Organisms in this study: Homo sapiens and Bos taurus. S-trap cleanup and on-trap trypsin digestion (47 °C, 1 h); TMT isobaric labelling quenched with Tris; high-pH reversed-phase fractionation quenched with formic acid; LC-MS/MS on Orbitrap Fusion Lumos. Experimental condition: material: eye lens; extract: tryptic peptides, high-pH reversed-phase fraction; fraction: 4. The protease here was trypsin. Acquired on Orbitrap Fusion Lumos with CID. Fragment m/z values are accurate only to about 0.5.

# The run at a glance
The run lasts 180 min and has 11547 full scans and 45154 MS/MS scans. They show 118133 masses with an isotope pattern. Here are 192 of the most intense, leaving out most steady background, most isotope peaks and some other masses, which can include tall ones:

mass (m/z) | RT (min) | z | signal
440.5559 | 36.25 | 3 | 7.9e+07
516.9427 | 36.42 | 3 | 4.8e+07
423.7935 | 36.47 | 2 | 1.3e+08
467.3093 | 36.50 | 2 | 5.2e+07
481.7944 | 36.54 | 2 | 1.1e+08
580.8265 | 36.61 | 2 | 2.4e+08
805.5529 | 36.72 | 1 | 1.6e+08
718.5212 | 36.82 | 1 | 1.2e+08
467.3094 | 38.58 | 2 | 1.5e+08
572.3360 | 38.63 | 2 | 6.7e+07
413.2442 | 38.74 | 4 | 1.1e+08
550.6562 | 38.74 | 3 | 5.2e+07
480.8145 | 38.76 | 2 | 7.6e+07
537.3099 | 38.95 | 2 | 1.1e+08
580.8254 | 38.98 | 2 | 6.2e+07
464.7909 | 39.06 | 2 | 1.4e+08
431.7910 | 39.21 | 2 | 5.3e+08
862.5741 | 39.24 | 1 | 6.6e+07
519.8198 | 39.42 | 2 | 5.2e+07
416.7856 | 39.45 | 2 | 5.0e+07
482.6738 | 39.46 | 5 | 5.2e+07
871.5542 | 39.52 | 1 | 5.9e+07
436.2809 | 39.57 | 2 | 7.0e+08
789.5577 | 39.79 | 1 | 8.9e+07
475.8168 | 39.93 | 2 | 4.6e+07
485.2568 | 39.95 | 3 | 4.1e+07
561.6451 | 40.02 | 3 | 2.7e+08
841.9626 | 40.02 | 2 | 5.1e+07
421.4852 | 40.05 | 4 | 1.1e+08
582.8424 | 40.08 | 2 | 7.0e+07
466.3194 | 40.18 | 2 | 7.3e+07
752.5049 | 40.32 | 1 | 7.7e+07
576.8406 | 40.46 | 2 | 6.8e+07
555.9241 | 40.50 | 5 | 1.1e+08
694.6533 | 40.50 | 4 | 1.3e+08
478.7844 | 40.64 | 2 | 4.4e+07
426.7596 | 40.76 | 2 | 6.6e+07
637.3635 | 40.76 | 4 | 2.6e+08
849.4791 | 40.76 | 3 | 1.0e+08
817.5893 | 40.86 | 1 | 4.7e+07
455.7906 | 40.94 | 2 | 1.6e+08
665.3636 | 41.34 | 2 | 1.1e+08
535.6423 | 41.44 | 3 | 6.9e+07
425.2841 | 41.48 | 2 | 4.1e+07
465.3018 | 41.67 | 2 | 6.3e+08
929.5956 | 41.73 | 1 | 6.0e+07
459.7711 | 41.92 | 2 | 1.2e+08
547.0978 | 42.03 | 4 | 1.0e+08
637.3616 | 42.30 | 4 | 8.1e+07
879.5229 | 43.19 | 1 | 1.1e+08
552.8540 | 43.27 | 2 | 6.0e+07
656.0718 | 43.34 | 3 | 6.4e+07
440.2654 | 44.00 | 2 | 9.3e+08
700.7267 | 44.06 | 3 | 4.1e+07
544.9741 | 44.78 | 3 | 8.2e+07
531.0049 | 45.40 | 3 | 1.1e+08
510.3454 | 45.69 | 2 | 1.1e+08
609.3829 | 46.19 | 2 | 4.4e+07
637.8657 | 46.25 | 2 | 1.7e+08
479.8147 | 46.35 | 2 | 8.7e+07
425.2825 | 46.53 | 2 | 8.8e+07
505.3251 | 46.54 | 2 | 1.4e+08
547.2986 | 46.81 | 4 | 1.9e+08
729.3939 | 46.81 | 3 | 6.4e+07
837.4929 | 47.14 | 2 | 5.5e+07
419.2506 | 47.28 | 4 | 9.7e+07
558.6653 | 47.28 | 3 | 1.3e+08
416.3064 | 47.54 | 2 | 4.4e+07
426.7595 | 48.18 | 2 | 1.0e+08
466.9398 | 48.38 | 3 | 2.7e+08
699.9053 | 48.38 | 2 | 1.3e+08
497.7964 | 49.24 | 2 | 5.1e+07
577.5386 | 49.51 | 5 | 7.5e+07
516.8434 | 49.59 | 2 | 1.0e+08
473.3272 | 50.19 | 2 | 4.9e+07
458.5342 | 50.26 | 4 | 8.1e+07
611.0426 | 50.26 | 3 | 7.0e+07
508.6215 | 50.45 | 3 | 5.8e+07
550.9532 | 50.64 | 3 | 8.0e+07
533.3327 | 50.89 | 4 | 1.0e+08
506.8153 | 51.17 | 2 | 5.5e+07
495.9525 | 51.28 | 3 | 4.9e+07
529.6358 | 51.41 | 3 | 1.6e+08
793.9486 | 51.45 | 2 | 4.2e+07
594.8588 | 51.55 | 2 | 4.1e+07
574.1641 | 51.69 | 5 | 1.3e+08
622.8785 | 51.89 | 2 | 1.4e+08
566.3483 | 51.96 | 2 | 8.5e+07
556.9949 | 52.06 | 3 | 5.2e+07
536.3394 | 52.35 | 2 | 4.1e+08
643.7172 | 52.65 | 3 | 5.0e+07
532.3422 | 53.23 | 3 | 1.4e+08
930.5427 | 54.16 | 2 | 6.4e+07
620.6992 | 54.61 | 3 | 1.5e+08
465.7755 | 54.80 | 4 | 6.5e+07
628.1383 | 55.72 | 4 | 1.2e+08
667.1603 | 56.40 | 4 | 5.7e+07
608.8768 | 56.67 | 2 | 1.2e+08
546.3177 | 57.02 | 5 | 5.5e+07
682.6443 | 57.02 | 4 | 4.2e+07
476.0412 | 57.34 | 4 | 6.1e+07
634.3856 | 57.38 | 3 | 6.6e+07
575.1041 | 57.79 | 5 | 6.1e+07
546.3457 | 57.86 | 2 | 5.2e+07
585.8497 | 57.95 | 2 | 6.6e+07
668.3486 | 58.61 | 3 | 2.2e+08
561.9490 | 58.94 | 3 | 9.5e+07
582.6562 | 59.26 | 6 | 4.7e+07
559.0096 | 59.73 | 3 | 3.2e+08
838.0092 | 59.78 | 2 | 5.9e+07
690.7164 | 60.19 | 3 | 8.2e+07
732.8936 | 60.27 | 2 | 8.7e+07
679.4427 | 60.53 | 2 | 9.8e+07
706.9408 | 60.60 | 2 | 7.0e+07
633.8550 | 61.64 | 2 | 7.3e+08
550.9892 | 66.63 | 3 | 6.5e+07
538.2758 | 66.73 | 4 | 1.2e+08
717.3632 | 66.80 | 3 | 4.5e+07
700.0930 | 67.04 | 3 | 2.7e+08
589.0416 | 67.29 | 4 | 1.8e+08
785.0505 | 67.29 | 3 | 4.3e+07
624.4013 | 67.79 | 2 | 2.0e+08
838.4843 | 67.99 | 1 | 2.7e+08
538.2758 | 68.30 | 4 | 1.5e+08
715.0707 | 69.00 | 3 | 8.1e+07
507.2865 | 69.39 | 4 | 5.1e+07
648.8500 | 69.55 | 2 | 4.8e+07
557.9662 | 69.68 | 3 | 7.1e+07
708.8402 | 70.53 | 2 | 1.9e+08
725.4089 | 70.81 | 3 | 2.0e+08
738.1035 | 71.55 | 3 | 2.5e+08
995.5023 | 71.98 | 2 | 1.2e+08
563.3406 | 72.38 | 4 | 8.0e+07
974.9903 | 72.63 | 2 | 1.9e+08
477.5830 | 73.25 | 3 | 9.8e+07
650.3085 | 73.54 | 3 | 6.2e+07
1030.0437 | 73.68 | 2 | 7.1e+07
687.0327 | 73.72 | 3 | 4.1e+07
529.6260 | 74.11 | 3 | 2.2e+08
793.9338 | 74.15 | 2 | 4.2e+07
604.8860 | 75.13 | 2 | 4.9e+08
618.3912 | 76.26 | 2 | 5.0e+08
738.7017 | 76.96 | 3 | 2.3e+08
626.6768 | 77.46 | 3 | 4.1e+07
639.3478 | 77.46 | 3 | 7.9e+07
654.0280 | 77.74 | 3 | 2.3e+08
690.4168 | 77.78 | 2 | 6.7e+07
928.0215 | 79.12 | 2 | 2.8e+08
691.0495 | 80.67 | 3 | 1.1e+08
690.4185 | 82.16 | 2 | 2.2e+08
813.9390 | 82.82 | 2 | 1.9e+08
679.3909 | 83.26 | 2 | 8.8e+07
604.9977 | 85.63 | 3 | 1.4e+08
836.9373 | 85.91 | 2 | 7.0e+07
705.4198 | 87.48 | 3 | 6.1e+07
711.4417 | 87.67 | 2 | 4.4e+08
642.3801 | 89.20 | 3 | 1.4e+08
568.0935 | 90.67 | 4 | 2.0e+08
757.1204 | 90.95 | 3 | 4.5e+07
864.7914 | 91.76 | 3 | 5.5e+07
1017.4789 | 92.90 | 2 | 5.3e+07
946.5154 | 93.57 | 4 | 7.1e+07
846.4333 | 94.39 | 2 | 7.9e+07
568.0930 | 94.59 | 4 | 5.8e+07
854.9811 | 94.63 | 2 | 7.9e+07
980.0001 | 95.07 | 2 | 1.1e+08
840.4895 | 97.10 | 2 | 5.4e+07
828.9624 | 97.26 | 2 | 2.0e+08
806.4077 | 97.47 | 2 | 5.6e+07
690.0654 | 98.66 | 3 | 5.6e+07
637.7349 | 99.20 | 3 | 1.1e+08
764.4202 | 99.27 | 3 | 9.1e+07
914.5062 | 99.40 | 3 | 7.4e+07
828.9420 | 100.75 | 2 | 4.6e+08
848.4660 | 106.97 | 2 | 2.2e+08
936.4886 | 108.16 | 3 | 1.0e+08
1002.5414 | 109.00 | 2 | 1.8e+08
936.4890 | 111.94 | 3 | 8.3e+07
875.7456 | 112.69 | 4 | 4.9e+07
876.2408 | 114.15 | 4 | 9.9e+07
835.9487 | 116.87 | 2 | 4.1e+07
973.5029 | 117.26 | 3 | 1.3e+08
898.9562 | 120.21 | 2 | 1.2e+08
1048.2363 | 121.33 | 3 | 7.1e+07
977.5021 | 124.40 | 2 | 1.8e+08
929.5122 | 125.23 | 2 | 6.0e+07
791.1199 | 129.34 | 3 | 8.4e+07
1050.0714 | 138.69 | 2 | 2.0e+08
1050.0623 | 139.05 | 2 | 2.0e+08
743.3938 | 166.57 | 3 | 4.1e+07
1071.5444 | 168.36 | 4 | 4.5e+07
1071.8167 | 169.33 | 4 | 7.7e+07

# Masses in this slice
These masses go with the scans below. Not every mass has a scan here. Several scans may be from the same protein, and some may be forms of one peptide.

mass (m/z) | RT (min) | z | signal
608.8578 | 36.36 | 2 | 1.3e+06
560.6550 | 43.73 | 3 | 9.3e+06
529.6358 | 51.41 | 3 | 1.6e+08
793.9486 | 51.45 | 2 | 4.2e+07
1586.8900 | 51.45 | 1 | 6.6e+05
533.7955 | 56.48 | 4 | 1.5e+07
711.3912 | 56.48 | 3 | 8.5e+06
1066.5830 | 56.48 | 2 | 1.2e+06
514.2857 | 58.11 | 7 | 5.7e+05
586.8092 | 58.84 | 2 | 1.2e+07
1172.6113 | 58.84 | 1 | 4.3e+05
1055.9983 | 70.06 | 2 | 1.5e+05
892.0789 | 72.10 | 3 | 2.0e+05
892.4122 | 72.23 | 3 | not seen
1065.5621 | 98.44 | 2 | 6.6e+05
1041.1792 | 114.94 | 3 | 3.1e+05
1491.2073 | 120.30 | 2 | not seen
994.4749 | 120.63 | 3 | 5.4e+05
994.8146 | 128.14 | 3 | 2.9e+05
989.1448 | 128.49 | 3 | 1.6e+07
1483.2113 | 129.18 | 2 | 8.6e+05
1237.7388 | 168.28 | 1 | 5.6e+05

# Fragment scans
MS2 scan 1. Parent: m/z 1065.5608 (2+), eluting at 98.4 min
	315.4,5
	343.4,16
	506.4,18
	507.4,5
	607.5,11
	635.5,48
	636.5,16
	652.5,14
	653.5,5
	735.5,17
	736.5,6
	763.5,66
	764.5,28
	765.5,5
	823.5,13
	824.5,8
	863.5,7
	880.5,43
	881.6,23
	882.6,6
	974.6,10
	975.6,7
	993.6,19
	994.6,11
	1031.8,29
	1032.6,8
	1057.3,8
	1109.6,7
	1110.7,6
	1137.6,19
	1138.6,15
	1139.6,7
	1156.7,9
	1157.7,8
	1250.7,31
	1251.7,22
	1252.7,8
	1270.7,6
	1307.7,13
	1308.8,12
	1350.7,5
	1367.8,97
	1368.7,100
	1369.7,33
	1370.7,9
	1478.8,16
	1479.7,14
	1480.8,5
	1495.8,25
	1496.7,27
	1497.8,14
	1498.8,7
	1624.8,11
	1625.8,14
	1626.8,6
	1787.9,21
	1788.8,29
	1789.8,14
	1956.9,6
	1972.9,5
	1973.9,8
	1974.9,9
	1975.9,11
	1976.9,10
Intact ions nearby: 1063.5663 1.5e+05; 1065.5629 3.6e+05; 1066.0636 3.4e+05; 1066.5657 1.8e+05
Call: (+229.16)-IYEQPNYLGPQYFLR
Confidence: near certain
From: Gamma-crystallin D (CRYGD, P08209)
Identified fragments: [(1368.7, "y11 iso1"), (1367.8, "y11"), (763.5, "b4"), (635.5, "b3"), (880.5, "y7"), (1250.7, "b8"), (1788.8, "y14 iso1"), (764.5, "b4 iso1"), (1496.7, "y12 iso1"), (1495.8, "y12"), (881.6, "y7 iso1"), (1251.7, "b8 iso1"), (1787.9, "y14"), (1137.6, "b7"), (993.6, "y8"), (506.4, "b2"), (735.5, "a4"), (343.4, "b1"), (1478.8, "y12-NH3"), (636.5, "b3 iso1"), (1138.6, "b7 iso1"), (1479.7, "y12-NH3 iso1"), (1625.8, "y13 iso1"), (1307.7, "b9"), (823.5, "y6"), (1308.8, "b9 iso1"), (994.6, "y8 iso1"), (1624.8, "y13"), (607.5, "a3"), (974.6, "b6"), (1156.7, "y9"), (1157.7, "y9 iso1"), (824.5, "y6 iso1"), (1109.6, "a7"), (863.5, "y7-NH3"), (1270.7, "y10"), (315.4, "a1"), (1350.7, "y11-NH3"), (507.4, "b2 iso1")]

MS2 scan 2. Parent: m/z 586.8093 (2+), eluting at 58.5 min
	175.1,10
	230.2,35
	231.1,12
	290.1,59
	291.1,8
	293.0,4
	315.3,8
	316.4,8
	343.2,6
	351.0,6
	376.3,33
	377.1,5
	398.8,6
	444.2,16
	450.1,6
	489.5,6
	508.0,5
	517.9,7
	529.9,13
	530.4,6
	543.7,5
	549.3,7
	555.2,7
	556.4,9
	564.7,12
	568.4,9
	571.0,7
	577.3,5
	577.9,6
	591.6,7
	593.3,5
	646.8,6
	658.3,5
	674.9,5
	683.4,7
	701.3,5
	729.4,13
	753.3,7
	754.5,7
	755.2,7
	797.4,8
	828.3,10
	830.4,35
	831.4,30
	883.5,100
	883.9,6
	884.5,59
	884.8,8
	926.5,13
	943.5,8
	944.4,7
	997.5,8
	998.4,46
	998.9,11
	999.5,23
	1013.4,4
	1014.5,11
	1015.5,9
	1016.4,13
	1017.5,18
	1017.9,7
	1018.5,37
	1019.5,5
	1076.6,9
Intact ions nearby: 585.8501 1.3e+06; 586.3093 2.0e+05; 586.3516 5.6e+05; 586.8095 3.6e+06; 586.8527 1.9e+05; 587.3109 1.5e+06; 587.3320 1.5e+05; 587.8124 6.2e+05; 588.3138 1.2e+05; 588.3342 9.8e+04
Call: (+229.16)-ITFYEDR
Confidence: near certain
From: Gamma-crystallin D (CRYGD, P08209) (or a close relative)
Identified fragments: [(883.5, "b5"), (290.1, "y2"), (998.4, "b6"), (830.4, "y6"), (444.2, "b2"), (729.4, "y5"), (175.1, "y1"), (315.3, "a1"), (591.6, "b3"), (343.2, "b1"), (577.9, "prec-H2O++")]

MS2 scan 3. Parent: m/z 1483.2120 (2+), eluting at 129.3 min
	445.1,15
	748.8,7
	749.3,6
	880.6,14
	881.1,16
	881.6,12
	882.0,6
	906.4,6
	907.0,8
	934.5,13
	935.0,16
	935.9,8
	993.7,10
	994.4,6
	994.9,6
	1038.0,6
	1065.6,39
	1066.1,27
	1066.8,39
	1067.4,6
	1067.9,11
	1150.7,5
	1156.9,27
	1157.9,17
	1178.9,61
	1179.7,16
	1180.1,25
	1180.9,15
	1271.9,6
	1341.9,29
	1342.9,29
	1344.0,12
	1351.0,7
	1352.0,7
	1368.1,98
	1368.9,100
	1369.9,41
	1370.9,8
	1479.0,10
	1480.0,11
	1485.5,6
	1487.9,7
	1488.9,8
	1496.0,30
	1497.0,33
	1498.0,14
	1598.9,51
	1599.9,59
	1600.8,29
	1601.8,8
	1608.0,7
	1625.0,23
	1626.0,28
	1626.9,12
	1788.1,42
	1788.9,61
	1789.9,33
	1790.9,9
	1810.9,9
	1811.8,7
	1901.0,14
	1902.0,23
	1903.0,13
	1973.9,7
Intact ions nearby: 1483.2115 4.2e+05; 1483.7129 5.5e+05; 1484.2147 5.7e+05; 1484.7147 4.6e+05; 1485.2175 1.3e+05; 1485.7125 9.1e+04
Relative to scan 1, the neutral mass is about 835.30 Da heavier. Shared peaks include that scan's y7, y8, y9, y11, y12, y13 and y14. Shifted by that mass: scan 1's b1 to 1178.9 (b8 here), b2 to 1341.9 (b9 here), b4 to 1598.9 (b11 here).
Call: (+229.16)-VDSGC(+57.02)WMIYEQPNYLGPQYFLR
Confidence: very likely
From: Gamma-crystallin D (CRYGD, P08209)
Identified fragments: [(1368.9, "y11 iso1"), (1368.1, "y11"), (1178.9, "b8"), (1599.9, "b11 iso1"), (1598.9, "b11"), (1788.1, "y14"), (1065.6, "b7"), (1497.0, "y12 iso1"), (1496.0, "y12"), (1341.9, "b9"), (1342.9, "b9 iso1"), (1626.0, "y13 iso1"), (1156.9, "y9"), (1625.0, "y13"), (1157.9, "y9 iso1"), (880.6, "y7"), (1901.0, "y15"), (934.5, "b6"), (1480.0, "y12-NH3 iso1"), (993.7, "y8"), (1479.0, "y12-NH3"), (1351.0, "y11-NH3"), (1608.0, "y13-NH3"), (1150.7, "a8")]

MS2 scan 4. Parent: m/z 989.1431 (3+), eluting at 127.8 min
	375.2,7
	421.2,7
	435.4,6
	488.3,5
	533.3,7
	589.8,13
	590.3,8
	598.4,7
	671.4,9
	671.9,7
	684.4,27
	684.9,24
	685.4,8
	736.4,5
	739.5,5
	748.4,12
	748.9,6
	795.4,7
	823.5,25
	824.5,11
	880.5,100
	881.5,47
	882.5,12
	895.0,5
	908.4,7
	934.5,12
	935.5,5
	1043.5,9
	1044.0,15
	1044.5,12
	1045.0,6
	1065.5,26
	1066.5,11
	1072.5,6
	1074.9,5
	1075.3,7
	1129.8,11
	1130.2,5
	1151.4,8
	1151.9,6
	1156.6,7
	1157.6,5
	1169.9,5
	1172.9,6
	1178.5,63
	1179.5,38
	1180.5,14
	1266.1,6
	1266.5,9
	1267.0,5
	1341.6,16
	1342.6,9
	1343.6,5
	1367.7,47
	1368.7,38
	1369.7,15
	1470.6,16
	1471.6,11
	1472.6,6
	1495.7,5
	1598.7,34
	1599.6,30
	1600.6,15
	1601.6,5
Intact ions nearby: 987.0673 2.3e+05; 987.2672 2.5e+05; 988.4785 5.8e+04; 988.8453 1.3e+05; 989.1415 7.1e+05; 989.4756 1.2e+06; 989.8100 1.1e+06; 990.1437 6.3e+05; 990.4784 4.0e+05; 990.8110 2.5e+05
The same neutral mass as scan 3, in a different charge state, but 2 min earlier. Recurring here: that scan's b7, b8, b9, b11, y7, y9, y11 and y12.
Call: (+229.16)-VDSGC(+57.02)WMIYEQPNYLGPQYFLR
Confidence: near certain
From: Gamma-crystallin D (CRYGD, P08209)
Identified fragments: [(880.5, "y7"), (1178.5, "b8"), (881.5, "y7 iso1"), (1367.7, "y11"), (1368.7, "y11 iso1"), (1179.5, "b8 iso1"), (1598.7, "b11"), (1599.6, "b11 iso1"), (684.4, "y11++"), (1065.5, "b7"), (823.5, "y6"), (1341.6, "b9"), (1470.6, "b10"), (589.8, "b8++"), (934.5, "b6"), (748.4, "b5 or y12++"), (824.5, "y6 iso1"), (1471.6, "b10 iso1"), (1066.5, "b7 iso1"), (1342.6, "b9 iso1"), (1266.5, "b19++"), (1043.5, "b15++"), (671.4, "b9++"), (1156.6, "y9"), (598.4, "y4"), (435.4, "y3"), (1157.6, "y9 iso1"), (1495.7, "y12"), (935.5, "b6 iso1")]

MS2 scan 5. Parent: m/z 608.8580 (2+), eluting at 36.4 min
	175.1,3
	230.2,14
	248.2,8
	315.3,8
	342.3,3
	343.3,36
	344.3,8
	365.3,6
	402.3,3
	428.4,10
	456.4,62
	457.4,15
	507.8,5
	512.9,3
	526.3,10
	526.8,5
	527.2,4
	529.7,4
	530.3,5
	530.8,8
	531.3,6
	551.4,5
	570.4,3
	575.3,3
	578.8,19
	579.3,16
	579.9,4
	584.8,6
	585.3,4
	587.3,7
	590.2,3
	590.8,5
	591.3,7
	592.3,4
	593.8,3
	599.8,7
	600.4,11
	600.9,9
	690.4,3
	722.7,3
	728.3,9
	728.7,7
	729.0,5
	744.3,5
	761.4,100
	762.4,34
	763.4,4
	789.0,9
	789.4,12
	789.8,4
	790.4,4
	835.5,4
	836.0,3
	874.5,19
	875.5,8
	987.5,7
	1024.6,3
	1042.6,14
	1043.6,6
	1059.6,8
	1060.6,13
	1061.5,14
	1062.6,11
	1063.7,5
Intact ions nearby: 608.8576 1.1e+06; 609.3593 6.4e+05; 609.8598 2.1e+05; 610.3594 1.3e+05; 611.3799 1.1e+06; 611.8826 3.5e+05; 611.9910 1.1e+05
Call: (+229.16)-LIPHAGSHR
Confidence: very likely
From: Gamma-crystallin D (CRYGD, P08209)
Identified fragments: [(761.4, "y7"), (456.4, "b2"), (343.3, "b1"), (762.4, "y7 iso1"), (874.5, "y8"), (457.4, "b2 iso1"), (1042.6, "b8"), (428.4, "a2"), (315.3, "a1"), (875.5, "y8 iso1"), (599.8, "prec-H2O++"), (1043.6, "b8 iso1"), (690.4, "b4"), (1024.6, "b8-H2O"), (175.1, "y1")]

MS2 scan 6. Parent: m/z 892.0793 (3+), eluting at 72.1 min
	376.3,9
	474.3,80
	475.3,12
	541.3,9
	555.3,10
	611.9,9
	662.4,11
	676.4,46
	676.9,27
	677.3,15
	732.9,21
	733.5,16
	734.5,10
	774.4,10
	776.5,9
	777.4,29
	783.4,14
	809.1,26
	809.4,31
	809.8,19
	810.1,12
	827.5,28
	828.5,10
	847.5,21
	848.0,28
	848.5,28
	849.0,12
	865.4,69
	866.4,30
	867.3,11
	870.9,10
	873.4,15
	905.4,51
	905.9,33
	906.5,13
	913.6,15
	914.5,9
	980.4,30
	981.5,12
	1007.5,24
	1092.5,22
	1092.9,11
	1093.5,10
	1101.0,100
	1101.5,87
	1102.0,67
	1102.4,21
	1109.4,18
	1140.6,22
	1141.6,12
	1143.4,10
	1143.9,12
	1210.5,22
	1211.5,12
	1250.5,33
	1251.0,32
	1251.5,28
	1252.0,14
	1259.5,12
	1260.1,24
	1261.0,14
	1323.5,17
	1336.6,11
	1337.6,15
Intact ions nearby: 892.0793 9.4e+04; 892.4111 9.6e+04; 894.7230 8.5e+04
Call: (+229.16)-EDYRGQMIEITEDC(+57.02)SSLQDR
Confidence: near certain
From: Gamma-crystallin D (CRYGD, P08209)
Identified fragments: [(1101.0, "y18++"), (474.3, "b2"), (865.4, "y7"), (905.4, "b13++"), (676.4, "b9++"), (1250.5, "b19++"), (980.4, "y8"), (866.4, "y7 iso1"), (848.0, "b12++"), (1210.5, "y10"), (732.9, "b10++"), (1109.4, "y9"), (1323.5, "y11"), (783.4, "y13++ or b11++"), (981.5, "y8 iso1"), (1211.5, "y10 iso1"), (475.3, "b2 iso1"), (662.4, "y11++"), (774.4, "b11-H2O++ or y13-H2O++"), (555.3, "b7++ or y9++"), (611.9, "b8++")]

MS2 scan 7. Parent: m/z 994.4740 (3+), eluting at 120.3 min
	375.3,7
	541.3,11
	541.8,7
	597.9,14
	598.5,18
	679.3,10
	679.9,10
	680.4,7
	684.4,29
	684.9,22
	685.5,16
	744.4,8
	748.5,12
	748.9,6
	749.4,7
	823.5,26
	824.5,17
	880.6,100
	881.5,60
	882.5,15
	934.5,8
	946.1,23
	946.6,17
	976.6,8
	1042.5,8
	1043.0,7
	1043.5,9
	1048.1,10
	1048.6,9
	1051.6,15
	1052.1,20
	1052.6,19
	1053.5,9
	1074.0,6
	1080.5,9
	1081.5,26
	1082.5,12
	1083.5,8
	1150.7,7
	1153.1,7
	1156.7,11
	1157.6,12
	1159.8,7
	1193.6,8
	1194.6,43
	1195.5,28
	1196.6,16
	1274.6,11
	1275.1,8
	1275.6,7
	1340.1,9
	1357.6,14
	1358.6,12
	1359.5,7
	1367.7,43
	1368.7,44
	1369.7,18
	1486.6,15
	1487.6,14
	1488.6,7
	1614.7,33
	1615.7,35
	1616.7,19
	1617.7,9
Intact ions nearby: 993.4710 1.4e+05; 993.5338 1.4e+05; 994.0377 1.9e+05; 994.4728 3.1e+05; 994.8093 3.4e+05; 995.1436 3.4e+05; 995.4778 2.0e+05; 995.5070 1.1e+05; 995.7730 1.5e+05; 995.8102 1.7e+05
Relative to scan 3, this peptide measures about 15.99 Da heavier. The peaks in common include that scan's b6, y7, y9 and y11. Shifted by that mass: that scan's b7 to 1081.5, b8 to 1194.6, b9 to 1357.6, b11 to 1614.7.
Call: (+229.16)-VDSGC(+57.02)WM(+15.99)IYEQPNYLGPQYFLR
Confidence: near certain
From: Gamma-crystallin D (CRYGD, P08209)
Identified fragments: [(880.6, "y7"), (881.5, "y7 iso1"), (1368.7, "y11 iso1"), (1367.7, "y11"), (1194.6, "b8"), (1615.7, "b11 iso1"), (1614.7, "b11"), (684.4, "y11++"), (1195.5, "b8 iso1"), (823.5, "y6"), (1081.5, "b7"), (598.5, "y4"), (824.5, "y6 iso1"), (1486.6, "b10"), (1051.6, "b15++"), (1357.6, "b9"), (1487.6, "b10 iso1"), (1082.5, "b7 iso1"), (748.5, "b5 or y12++"), (1358.6, "b9 iso1"), (1156.7, "y9"), (934.5, "b6"), (976.6, "y8-NH3"), (1042.5, "b15-H2O++")]

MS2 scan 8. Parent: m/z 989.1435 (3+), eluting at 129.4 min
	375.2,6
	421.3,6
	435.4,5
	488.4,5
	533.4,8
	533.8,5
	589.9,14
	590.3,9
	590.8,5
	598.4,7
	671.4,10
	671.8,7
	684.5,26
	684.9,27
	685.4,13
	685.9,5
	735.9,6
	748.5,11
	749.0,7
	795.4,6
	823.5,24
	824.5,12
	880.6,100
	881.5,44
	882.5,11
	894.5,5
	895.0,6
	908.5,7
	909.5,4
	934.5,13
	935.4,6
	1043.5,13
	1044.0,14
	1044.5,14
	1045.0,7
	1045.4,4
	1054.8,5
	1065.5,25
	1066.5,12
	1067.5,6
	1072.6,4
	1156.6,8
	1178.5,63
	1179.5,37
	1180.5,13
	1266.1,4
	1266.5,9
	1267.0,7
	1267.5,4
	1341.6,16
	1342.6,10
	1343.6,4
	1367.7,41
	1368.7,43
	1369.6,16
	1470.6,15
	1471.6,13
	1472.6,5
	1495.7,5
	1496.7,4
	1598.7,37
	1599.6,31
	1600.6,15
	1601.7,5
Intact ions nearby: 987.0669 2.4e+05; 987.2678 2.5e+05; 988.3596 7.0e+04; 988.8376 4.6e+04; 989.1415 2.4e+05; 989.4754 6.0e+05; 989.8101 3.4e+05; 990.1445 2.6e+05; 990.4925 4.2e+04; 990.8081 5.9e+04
Same neutral mass as scan 3, at another charge and at about the same time. Shared peaks include scan 3's b7, b8, b9, b11, y7, y9, y11 and y12.
Call: (+229.16)-VDSGC(+57.02)WMIYEQPNYLGPQYFLR
Confidence: near certain
From: Gamma-crystallin D (CRYGD, P08209)
Identified fragments: [(880.6, "y7"), (1178.5, "b8"), (881.5, "y7 iso1"), (1368.7, "y11 iso1"), (1367.7, "y11"), (1179.5, "b8 iso1"), (1598.7, "b11"), (1599.6, "b11 iso1"), (684.5, "y11++"), (1065.5, "b7"), (823.5, "y6"), (1341.6, "b9"), (1470.6, "b10"), (589.9, "b8++"), (1043.5, "b15++"), (934.5, "b6"), (1471.6, "b10 iso1"), (1066.5, "b7 iso1"), (824.5, "y6 iso1"), (748.5, "y12++ or b5"), (1342.6, "b9 iso1"), (671.4, "b9++"), (1266.5, "b19++"), (1156.6, "y9"), (598.4, "y4"), (935.4, "b6 iso1"), (894.5, "y14++"), (435.4, "y3"), (1495.7, "y12"), (1496.7, "y12 iso1")]

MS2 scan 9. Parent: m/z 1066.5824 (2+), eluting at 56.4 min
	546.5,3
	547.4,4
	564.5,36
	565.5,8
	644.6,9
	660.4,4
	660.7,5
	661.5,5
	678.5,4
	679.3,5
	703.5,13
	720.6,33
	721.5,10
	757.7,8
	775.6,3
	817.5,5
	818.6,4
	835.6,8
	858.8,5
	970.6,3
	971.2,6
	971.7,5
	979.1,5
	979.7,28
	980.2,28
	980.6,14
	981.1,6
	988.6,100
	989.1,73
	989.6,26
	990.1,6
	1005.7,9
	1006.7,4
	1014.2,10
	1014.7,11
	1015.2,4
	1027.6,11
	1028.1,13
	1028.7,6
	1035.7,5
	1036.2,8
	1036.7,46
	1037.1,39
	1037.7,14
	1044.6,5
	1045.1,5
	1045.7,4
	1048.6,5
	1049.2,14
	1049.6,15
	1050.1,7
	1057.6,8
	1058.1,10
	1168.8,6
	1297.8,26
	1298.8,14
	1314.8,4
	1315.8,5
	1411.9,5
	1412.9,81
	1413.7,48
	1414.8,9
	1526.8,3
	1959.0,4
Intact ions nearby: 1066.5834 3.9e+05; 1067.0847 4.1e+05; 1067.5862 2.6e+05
Call: (+229.16)-GK(+229.16)ITFYEDRGFQGR
Confidence: near certain
From: Gamma-crystallin D (CRYGD, P08209) (or a close relative)
Identified fragments: [(988.6, "b5-NH3"), (1412.9, "b8"), (1413.7, "b8 iso1"), (564.5, "y5"), (720.6, "y6"), (979.7, "b13++"), (1297.8, "b7"), (1298.8, "b7 iso1"), (703.5, "y6-NH3"), (721.5, "y6 iso1"), (644.6, "b2"), (1005.7, "b5"), (835.6, "y7"), (565.5, "y5 iso1"), (1057.6, "prec-H2O++"), (757.7, "b3"), (1168.8, "b6"), (817.5, "y7-H2O"), (858.8, "b4"), (1006.7, "b5 iso1"), (547.4, "y5-NH3"), (546.5, "y5-H2O")]

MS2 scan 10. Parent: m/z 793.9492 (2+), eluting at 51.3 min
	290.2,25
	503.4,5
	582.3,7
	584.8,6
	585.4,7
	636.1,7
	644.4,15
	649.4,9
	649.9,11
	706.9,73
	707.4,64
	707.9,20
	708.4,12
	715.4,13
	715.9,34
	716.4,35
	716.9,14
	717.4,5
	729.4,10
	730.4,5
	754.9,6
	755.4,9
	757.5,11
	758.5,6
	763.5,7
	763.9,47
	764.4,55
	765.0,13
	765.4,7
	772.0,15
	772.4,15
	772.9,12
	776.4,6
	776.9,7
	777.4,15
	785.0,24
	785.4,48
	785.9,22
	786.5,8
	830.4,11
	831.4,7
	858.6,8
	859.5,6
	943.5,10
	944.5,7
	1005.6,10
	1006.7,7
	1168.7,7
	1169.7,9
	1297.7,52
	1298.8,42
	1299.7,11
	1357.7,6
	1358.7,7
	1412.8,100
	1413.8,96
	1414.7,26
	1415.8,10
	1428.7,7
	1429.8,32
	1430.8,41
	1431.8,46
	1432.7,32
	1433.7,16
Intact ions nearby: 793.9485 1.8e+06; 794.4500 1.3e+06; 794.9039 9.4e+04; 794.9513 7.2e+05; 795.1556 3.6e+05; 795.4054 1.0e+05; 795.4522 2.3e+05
Against scan 2, this peptide measures about 414.28 Da heavier. Recurring here: scan 2's y2, y5 and y6. Shifted by that mass: scan 2's b1 to 757.5 (b3 here), b2 to 858.6 (b4 here), b3 to 1005.6 (b5 here), b5 to 1297.7 (b7 here), b6 to 1412.8 (b8 here).
Call: (+229.16)-GK(+229.16)ITFYEDR
Confidence: near certain
From: Gamma-crystallin D (CRYGD, P08209) (or a close relative)
Identified fragments: [(1412.8, "b8"), (1413.8, "b8 iso1"), (706.9, "b8++"), (1297.7, "b7"), (1298.8, "b7 iso1"), (290.2, "y2"), (785.0, "prec-H2O++"), (644.4, "b2"), (757.5, "b3"), (830.4, "y6"), (729.4, "y5"), (943.5, "y7"), (1005.6, "b5"), (649.4, "b7++"), (858.6, "b4"), (1168.7, "b6"), (1006.7, "b5 iso1"), (944.5, "y7 iso1"), (582.3, "y4"), (831.4, "y6 iso1"), (758.5, "b3 iso1"), (584.8, "b6++"), (730.4, "y5 iso1"), (503.4, "b5++")]

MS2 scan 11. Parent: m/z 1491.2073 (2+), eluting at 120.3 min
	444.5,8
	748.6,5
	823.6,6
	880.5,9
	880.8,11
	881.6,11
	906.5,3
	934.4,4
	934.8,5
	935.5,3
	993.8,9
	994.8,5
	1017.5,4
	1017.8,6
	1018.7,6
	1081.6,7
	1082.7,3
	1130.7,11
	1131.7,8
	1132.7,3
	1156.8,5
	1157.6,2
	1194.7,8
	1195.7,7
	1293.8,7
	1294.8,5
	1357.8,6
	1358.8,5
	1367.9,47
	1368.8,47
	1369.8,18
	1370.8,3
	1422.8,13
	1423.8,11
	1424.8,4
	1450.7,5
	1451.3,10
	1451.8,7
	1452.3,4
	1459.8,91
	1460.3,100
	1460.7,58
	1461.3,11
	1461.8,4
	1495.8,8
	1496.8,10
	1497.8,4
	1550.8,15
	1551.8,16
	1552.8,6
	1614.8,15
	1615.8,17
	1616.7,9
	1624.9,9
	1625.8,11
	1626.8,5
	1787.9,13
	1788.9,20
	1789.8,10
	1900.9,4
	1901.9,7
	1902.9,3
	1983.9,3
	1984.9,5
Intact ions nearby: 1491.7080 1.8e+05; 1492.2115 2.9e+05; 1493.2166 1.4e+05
Same neutral mass as scan 7, in a different charge state and at about the same time. The peaks in common include that scan's b7, b8, b9, b11, y6, y7, y9 and y11.
Call: (+229.16)-VDSGC(+57.02)WM(+15.99)IYEQPNYLGPQYFLR
Confidence: near certain
From: Gamma-crystallin D (CRYGD, P08209)
Identified fragments: [(1368.8, "y11 iso1"), (1367.9, "y11"), (1615.8, "b11 iso1"), (1614.8, "b11"), (1787.9, "y14"), (1625.8, "y13 iso1"), (880.8, "y7"), (993.8, "y8"), (1624.9, "y13"), (1194.7, "b8"), (1495.8, "y12"), (444.5, "b2"), (1081.6, "b7"), (1195.7, "b8 iso1"), (1357.8, "b9"), (823.6, "y6"), (1156.8, "y9"), (994.8, "y8 iso1"), (1358.8, "b9 iso1"), (934.4, "b6"), (1900.9, "y15"), (1082.7, "b7 iso1"), (906.5, "a6"), (1157.6, "y9 iso1")]

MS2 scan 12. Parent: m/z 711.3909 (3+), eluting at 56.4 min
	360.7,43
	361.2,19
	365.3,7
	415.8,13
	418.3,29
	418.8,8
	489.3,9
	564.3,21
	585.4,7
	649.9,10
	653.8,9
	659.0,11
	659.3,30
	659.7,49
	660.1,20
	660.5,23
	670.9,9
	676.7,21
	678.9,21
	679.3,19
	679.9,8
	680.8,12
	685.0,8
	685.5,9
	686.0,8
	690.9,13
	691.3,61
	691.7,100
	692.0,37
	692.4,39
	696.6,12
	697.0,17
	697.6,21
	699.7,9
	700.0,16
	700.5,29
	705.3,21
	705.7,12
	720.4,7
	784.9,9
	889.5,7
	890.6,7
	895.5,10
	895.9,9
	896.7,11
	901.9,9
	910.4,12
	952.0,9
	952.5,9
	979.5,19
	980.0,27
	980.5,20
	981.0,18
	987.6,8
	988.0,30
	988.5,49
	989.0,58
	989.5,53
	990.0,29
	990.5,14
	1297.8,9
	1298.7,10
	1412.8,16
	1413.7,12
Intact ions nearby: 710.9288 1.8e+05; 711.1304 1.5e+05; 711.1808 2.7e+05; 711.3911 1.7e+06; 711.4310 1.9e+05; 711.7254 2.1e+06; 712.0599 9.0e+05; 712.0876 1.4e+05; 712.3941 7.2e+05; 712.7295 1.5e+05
Same neutral mass as scan 9, at another charge and at about the same time. The peaks in common include scan 9's b7, b8, b13++ and y6.
Call: (+229.16)-GK(+229.16)ITFYEDRGFQGR
Confidence: very likely
From: Gamma-crystallin D (CRYGD, P08209) (or a close relative)
Identified fragments: [(360.7, "y6++"), (418.3, "y7++"), (980.0, "b13++"), (564.3, "y5 or y9++"), (1412.8, "b8"), (705.7, "prec-H2O+++"), (1413.7, "b8 iso1"), (649.9, "b7++"), (1297.8, "b7"), (489.3, "y4-H2O"), (784.9, "b9++"), (987.6, "b5-H2O"), (720.4, "y6")]

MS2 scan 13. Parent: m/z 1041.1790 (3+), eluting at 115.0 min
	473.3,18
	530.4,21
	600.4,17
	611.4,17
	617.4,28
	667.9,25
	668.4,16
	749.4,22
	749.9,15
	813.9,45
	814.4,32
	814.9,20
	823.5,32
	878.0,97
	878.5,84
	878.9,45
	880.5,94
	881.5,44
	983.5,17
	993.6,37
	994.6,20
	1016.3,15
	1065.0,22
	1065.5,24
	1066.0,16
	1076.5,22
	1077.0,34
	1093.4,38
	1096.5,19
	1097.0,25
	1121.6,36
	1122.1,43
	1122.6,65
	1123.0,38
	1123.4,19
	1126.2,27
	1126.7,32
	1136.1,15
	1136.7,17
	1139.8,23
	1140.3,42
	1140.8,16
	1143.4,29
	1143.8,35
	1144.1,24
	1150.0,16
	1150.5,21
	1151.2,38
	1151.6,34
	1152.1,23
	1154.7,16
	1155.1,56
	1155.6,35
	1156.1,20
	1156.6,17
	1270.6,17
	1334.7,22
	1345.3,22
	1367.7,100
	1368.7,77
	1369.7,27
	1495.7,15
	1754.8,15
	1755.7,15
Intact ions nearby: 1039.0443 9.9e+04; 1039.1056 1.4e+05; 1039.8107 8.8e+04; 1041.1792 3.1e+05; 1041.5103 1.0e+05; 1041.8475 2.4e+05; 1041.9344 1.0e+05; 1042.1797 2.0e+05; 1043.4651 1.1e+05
Compared with scan 3, the neutral mass is about 156.11 Da heavier. Recurring here: that scan's y7, y8, y11 and y12. Moved by the same mass: that scan's b8 to 1334.7 (b9 here), b11 to 1754.8 (b12 here).
Call: (+229.16)-RVDSGC(+57.02)WMIYEQPNYLGPQYFLR
Confidence: near certain
From: Gamma-crystallin D (CRYGD, P08209)
Identified fragments: [(1367.7, "y11"), (878.0, "b12++"), (880.5, "y7"), (813.9, "b11++"), (881.5, "y7 iso1"), (993.6, "y8"), (1121.6, "b16++"), (823.5, "y6"), (667.9, "b9++"), (1334.7, "b9"), (749.4, "b10++"), (1065.0, "b15++"), (1150.5, "b17++"), (994.6, "y8 iso1"), (600.4, "b3"), (611.4, "b8++"), (983.5, "b14++"), (1270.6, "y10"), (1755.7, "b12 iso1"), (1495.7, "y12"), (1754.8, "b12")]

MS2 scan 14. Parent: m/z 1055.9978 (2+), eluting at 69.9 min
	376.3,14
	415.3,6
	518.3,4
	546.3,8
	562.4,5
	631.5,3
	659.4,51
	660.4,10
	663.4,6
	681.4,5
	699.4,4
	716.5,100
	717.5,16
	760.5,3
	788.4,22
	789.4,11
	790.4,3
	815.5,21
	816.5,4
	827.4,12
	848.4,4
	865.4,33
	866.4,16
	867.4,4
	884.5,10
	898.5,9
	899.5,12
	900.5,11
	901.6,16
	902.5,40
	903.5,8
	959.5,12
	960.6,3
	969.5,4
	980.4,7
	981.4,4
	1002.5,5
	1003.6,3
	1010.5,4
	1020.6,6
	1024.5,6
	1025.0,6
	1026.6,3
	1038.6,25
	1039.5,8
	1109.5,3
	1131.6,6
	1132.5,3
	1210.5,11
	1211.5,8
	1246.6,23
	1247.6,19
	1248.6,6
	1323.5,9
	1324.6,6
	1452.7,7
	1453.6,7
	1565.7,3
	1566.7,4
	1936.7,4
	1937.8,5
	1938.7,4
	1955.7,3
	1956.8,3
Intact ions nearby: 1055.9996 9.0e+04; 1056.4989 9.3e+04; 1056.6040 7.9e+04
Against scan 6, this peptide measures about 563.24 Da lighter. Recurring here: scan 6's y7, y8, y9, y10 and y11.
Call: (+229.16)-GQMIEITEDC(+57.02)SSLQDR
Confidence: near certain
From: Gamma-crystallin D (CRYGD, P08209)
Identified fragments: [(659.4, "b4"), (865.4, "y7"), (1246.6, "b9"), (788.4, "b5"), (1247.6, "b9 iso1"), (866.4, "y7 iso1"), (901.6, "b6"), (789.4, "b5 iso1"), (1210.5, "y10"), (884.5, "b6-NH3"), (660.4, "b4 iso1"), (1323.5, "y11"), (1211.5, "y10 iso1"), (546.3, "b3"), (1452.7, "y12"), (980.4, "y8"), (1453.6, "y12 iso1"), (415.3, "b2"), (1131.6, "b8"), (1324.6, "y11 iso1"), (1002.5, "b7"), (1937.8, "b15 iso1"), (981.4, "y8 iso1"), (1936.7, "b15"), (518.3, "a3"), (1566.7, "y13 iso1"), (848.4, "y7-NH3"), (1003.6, "b7 iso1"), (1132.5, "b8 iso1"), (1565.7, "y13"), (631.5, "a4"), (1109.5, "y9"), (760.5, "a5")]

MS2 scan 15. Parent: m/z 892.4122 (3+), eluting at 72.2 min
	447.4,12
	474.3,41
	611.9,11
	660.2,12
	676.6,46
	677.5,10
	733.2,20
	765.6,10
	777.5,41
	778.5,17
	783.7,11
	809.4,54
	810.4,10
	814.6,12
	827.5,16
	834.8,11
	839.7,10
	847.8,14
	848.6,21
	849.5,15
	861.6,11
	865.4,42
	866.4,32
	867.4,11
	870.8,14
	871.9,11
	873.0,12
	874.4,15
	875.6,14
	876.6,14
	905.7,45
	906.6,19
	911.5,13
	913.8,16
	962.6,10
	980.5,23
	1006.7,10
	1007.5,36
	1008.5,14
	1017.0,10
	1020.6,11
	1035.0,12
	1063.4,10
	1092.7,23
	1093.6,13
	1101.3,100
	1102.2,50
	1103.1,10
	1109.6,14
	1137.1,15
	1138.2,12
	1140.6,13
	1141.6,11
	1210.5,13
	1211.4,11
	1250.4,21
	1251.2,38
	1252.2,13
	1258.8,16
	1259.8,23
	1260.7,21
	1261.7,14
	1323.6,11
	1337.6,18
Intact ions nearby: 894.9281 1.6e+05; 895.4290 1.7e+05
Call: (+229.16)-EDYRGQMIEITEDC(+57.02)SSLQDR isolated at M+1
Confidence: very likely
From: Gamma-crystallin D (CRYGD, P08209)
Identified fragments: [(1101.3, "y18++"), (676.6, "b9++"), (905.7, "b13++"), (865.4, "y7"), (474.3, "b2"), (980.5, "y8"), (733.2, "b10++"), (847.8, "b12++"), (1109.6, "y9 or b7"), (1210.5, "y10"), (783.7, "b11++ or y13++"), (1211.4, "y10 iso1"), (1323.6, "y11"), (611.9, "b8++")]

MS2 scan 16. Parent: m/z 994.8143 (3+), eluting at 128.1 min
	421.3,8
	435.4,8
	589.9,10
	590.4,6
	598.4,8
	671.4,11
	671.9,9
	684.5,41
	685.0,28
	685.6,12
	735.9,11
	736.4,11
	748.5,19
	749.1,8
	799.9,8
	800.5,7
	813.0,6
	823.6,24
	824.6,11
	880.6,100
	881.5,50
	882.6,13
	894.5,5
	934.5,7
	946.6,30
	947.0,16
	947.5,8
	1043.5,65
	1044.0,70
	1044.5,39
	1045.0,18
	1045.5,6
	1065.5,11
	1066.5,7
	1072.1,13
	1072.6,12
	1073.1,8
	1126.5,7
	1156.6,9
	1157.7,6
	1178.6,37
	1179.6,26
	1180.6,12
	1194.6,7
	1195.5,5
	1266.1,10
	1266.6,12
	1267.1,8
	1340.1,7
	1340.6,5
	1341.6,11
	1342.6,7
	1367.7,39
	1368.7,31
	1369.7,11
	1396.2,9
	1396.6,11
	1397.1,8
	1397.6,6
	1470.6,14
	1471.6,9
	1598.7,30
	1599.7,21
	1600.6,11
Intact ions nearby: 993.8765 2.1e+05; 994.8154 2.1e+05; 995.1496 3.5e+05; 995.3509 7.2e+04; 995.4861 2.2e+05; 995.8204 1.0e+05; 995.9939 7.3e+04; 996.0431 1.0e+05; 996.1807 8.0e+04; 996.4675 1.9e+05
Call: (+229.16)-VDSGC(+57.02)WM(+15.99)IYEQPNYLGPQYFLR isolated at M+1
Confidence: toss-up
Close rivals: (+229.16)-VDSGC(+57.02)WMIYEQP(+15.99)NYLGPQYFLR isolated at M+1 - toss-up
From: Gamma-crystallin D (CRYGD, P08209)
Identified fragments for the first candidate: [(880.6, "y7"), (881.5, "y7 iso1"), (684.5, "y11++"), (1367.7, "y11"), (1368.7, "y11 iso1"), (823.6, "y6"), (748.5, "b5 or y12++"), (824.6, "y6 iso1"), (1156.6, "y9"), (435.4, "y3"), (598.4, "y4"), (1194.6, "b8"), (934.5, "b6"), (1157.7, "y9 iso1"), (813.0, "y13++"), (1195.5, "b8 iso1"), (894.5, "y14++")]

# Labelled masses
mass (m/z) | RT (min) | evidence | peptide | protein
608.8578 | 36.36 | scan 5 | (+229.16)-LIPHAGSHR | CRYGD
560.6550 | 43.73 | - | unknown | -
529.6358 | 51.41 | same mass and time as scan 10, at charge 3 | (+229.16)-GK(+229.16)ITFYEDR | CRYGD (or a close relative)
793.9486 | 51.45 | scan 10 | (+229.16)-GK(+229.16)ITFYEDR | CRYGD (or a close relative)
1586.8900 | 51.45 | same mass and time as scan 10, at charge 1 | (+229.16)-GK(+229.16)ITFYEDR | CRYGD (or a close relative)
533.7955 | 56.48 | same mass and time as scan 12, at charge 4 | (+229.16)-GK(+229.16)ITFYEDRGFQGR | CRYGD (or a close relative)
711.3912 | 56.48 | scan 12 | (+229.16)-GK(+229.16)ITFYEDRGFQGR | CRYGD (or a close relative)
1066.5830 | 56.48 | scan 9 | (+229.16)-GK(+229.16)ITFYEDRGFQGR | CRYGD (or a close relative)
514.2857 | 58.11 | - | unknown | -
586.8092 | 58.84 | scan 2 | (+229.16)-ITFYEDR | CRYGD (or a close relative)
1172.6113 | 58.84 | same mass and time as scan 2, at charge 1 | (+229.16)-ITFYEDR | CRYGD (or a close relative)
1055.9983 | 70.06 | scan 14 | (+229.16)-GQMIEITEDC(+57.02)SSLQDR | CRYGD
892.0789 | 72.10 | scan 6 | (+229.16)-EDYRGQMIEITEDC(+57.02)SSLQDR | CRYGD
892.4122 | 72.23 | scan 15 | (+229.16)-EDYRGQMIEITEDC(+57.02)SSLQDR isolated at M+1 | CRYGD
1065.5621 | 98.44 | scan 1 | (+229.16)-IYEQPNYLGPQYFLR | CRYGD
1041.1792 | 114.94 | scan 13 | (+229.16)-RVDSGC(+57.02)WMIYEQPNYLGPQYFLR | CRYGD
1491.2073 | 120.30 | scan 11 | (+229.16)-VDSGC(+57.02)WM(+15.99)IYEQPNYLGPQYFLR | CRYGD
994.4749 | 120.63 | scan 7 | (+229.16)-VDSGC(+57.02)WM(+15.99)IYEQPNYLGPQYFLR | CRYGD
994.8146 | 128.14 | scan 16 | (+229.16)-VDSGC(+57.02)WM(+15.99)IYEQPNYLGPQYFLR isolated at M+1 (site uncertain) | CRYGD
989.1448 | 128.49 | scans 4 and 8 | (+229.16)-VDSGC(+57.02)WMIYEQPNYLGPQYFLR | CRYGD
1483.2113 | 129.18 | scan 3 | (+229.16)-VDSGC(+57.02)WMIYEQPNYLGPQYFLR | CRYGD
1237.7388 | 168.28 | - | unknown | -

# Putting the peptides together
- Scans 1, 2, 3, 4, 5, 6, 7, 8, 9, 10, 11, 12, 13, 14, 15 and 16: 9 peptides of Gamma-crystallin D (CRYGD, P08209). These scans cover residues 2-15, 37-59, 81-89 and 96-115 of its 174 residues. 3 of the peptides could also come from a close relative.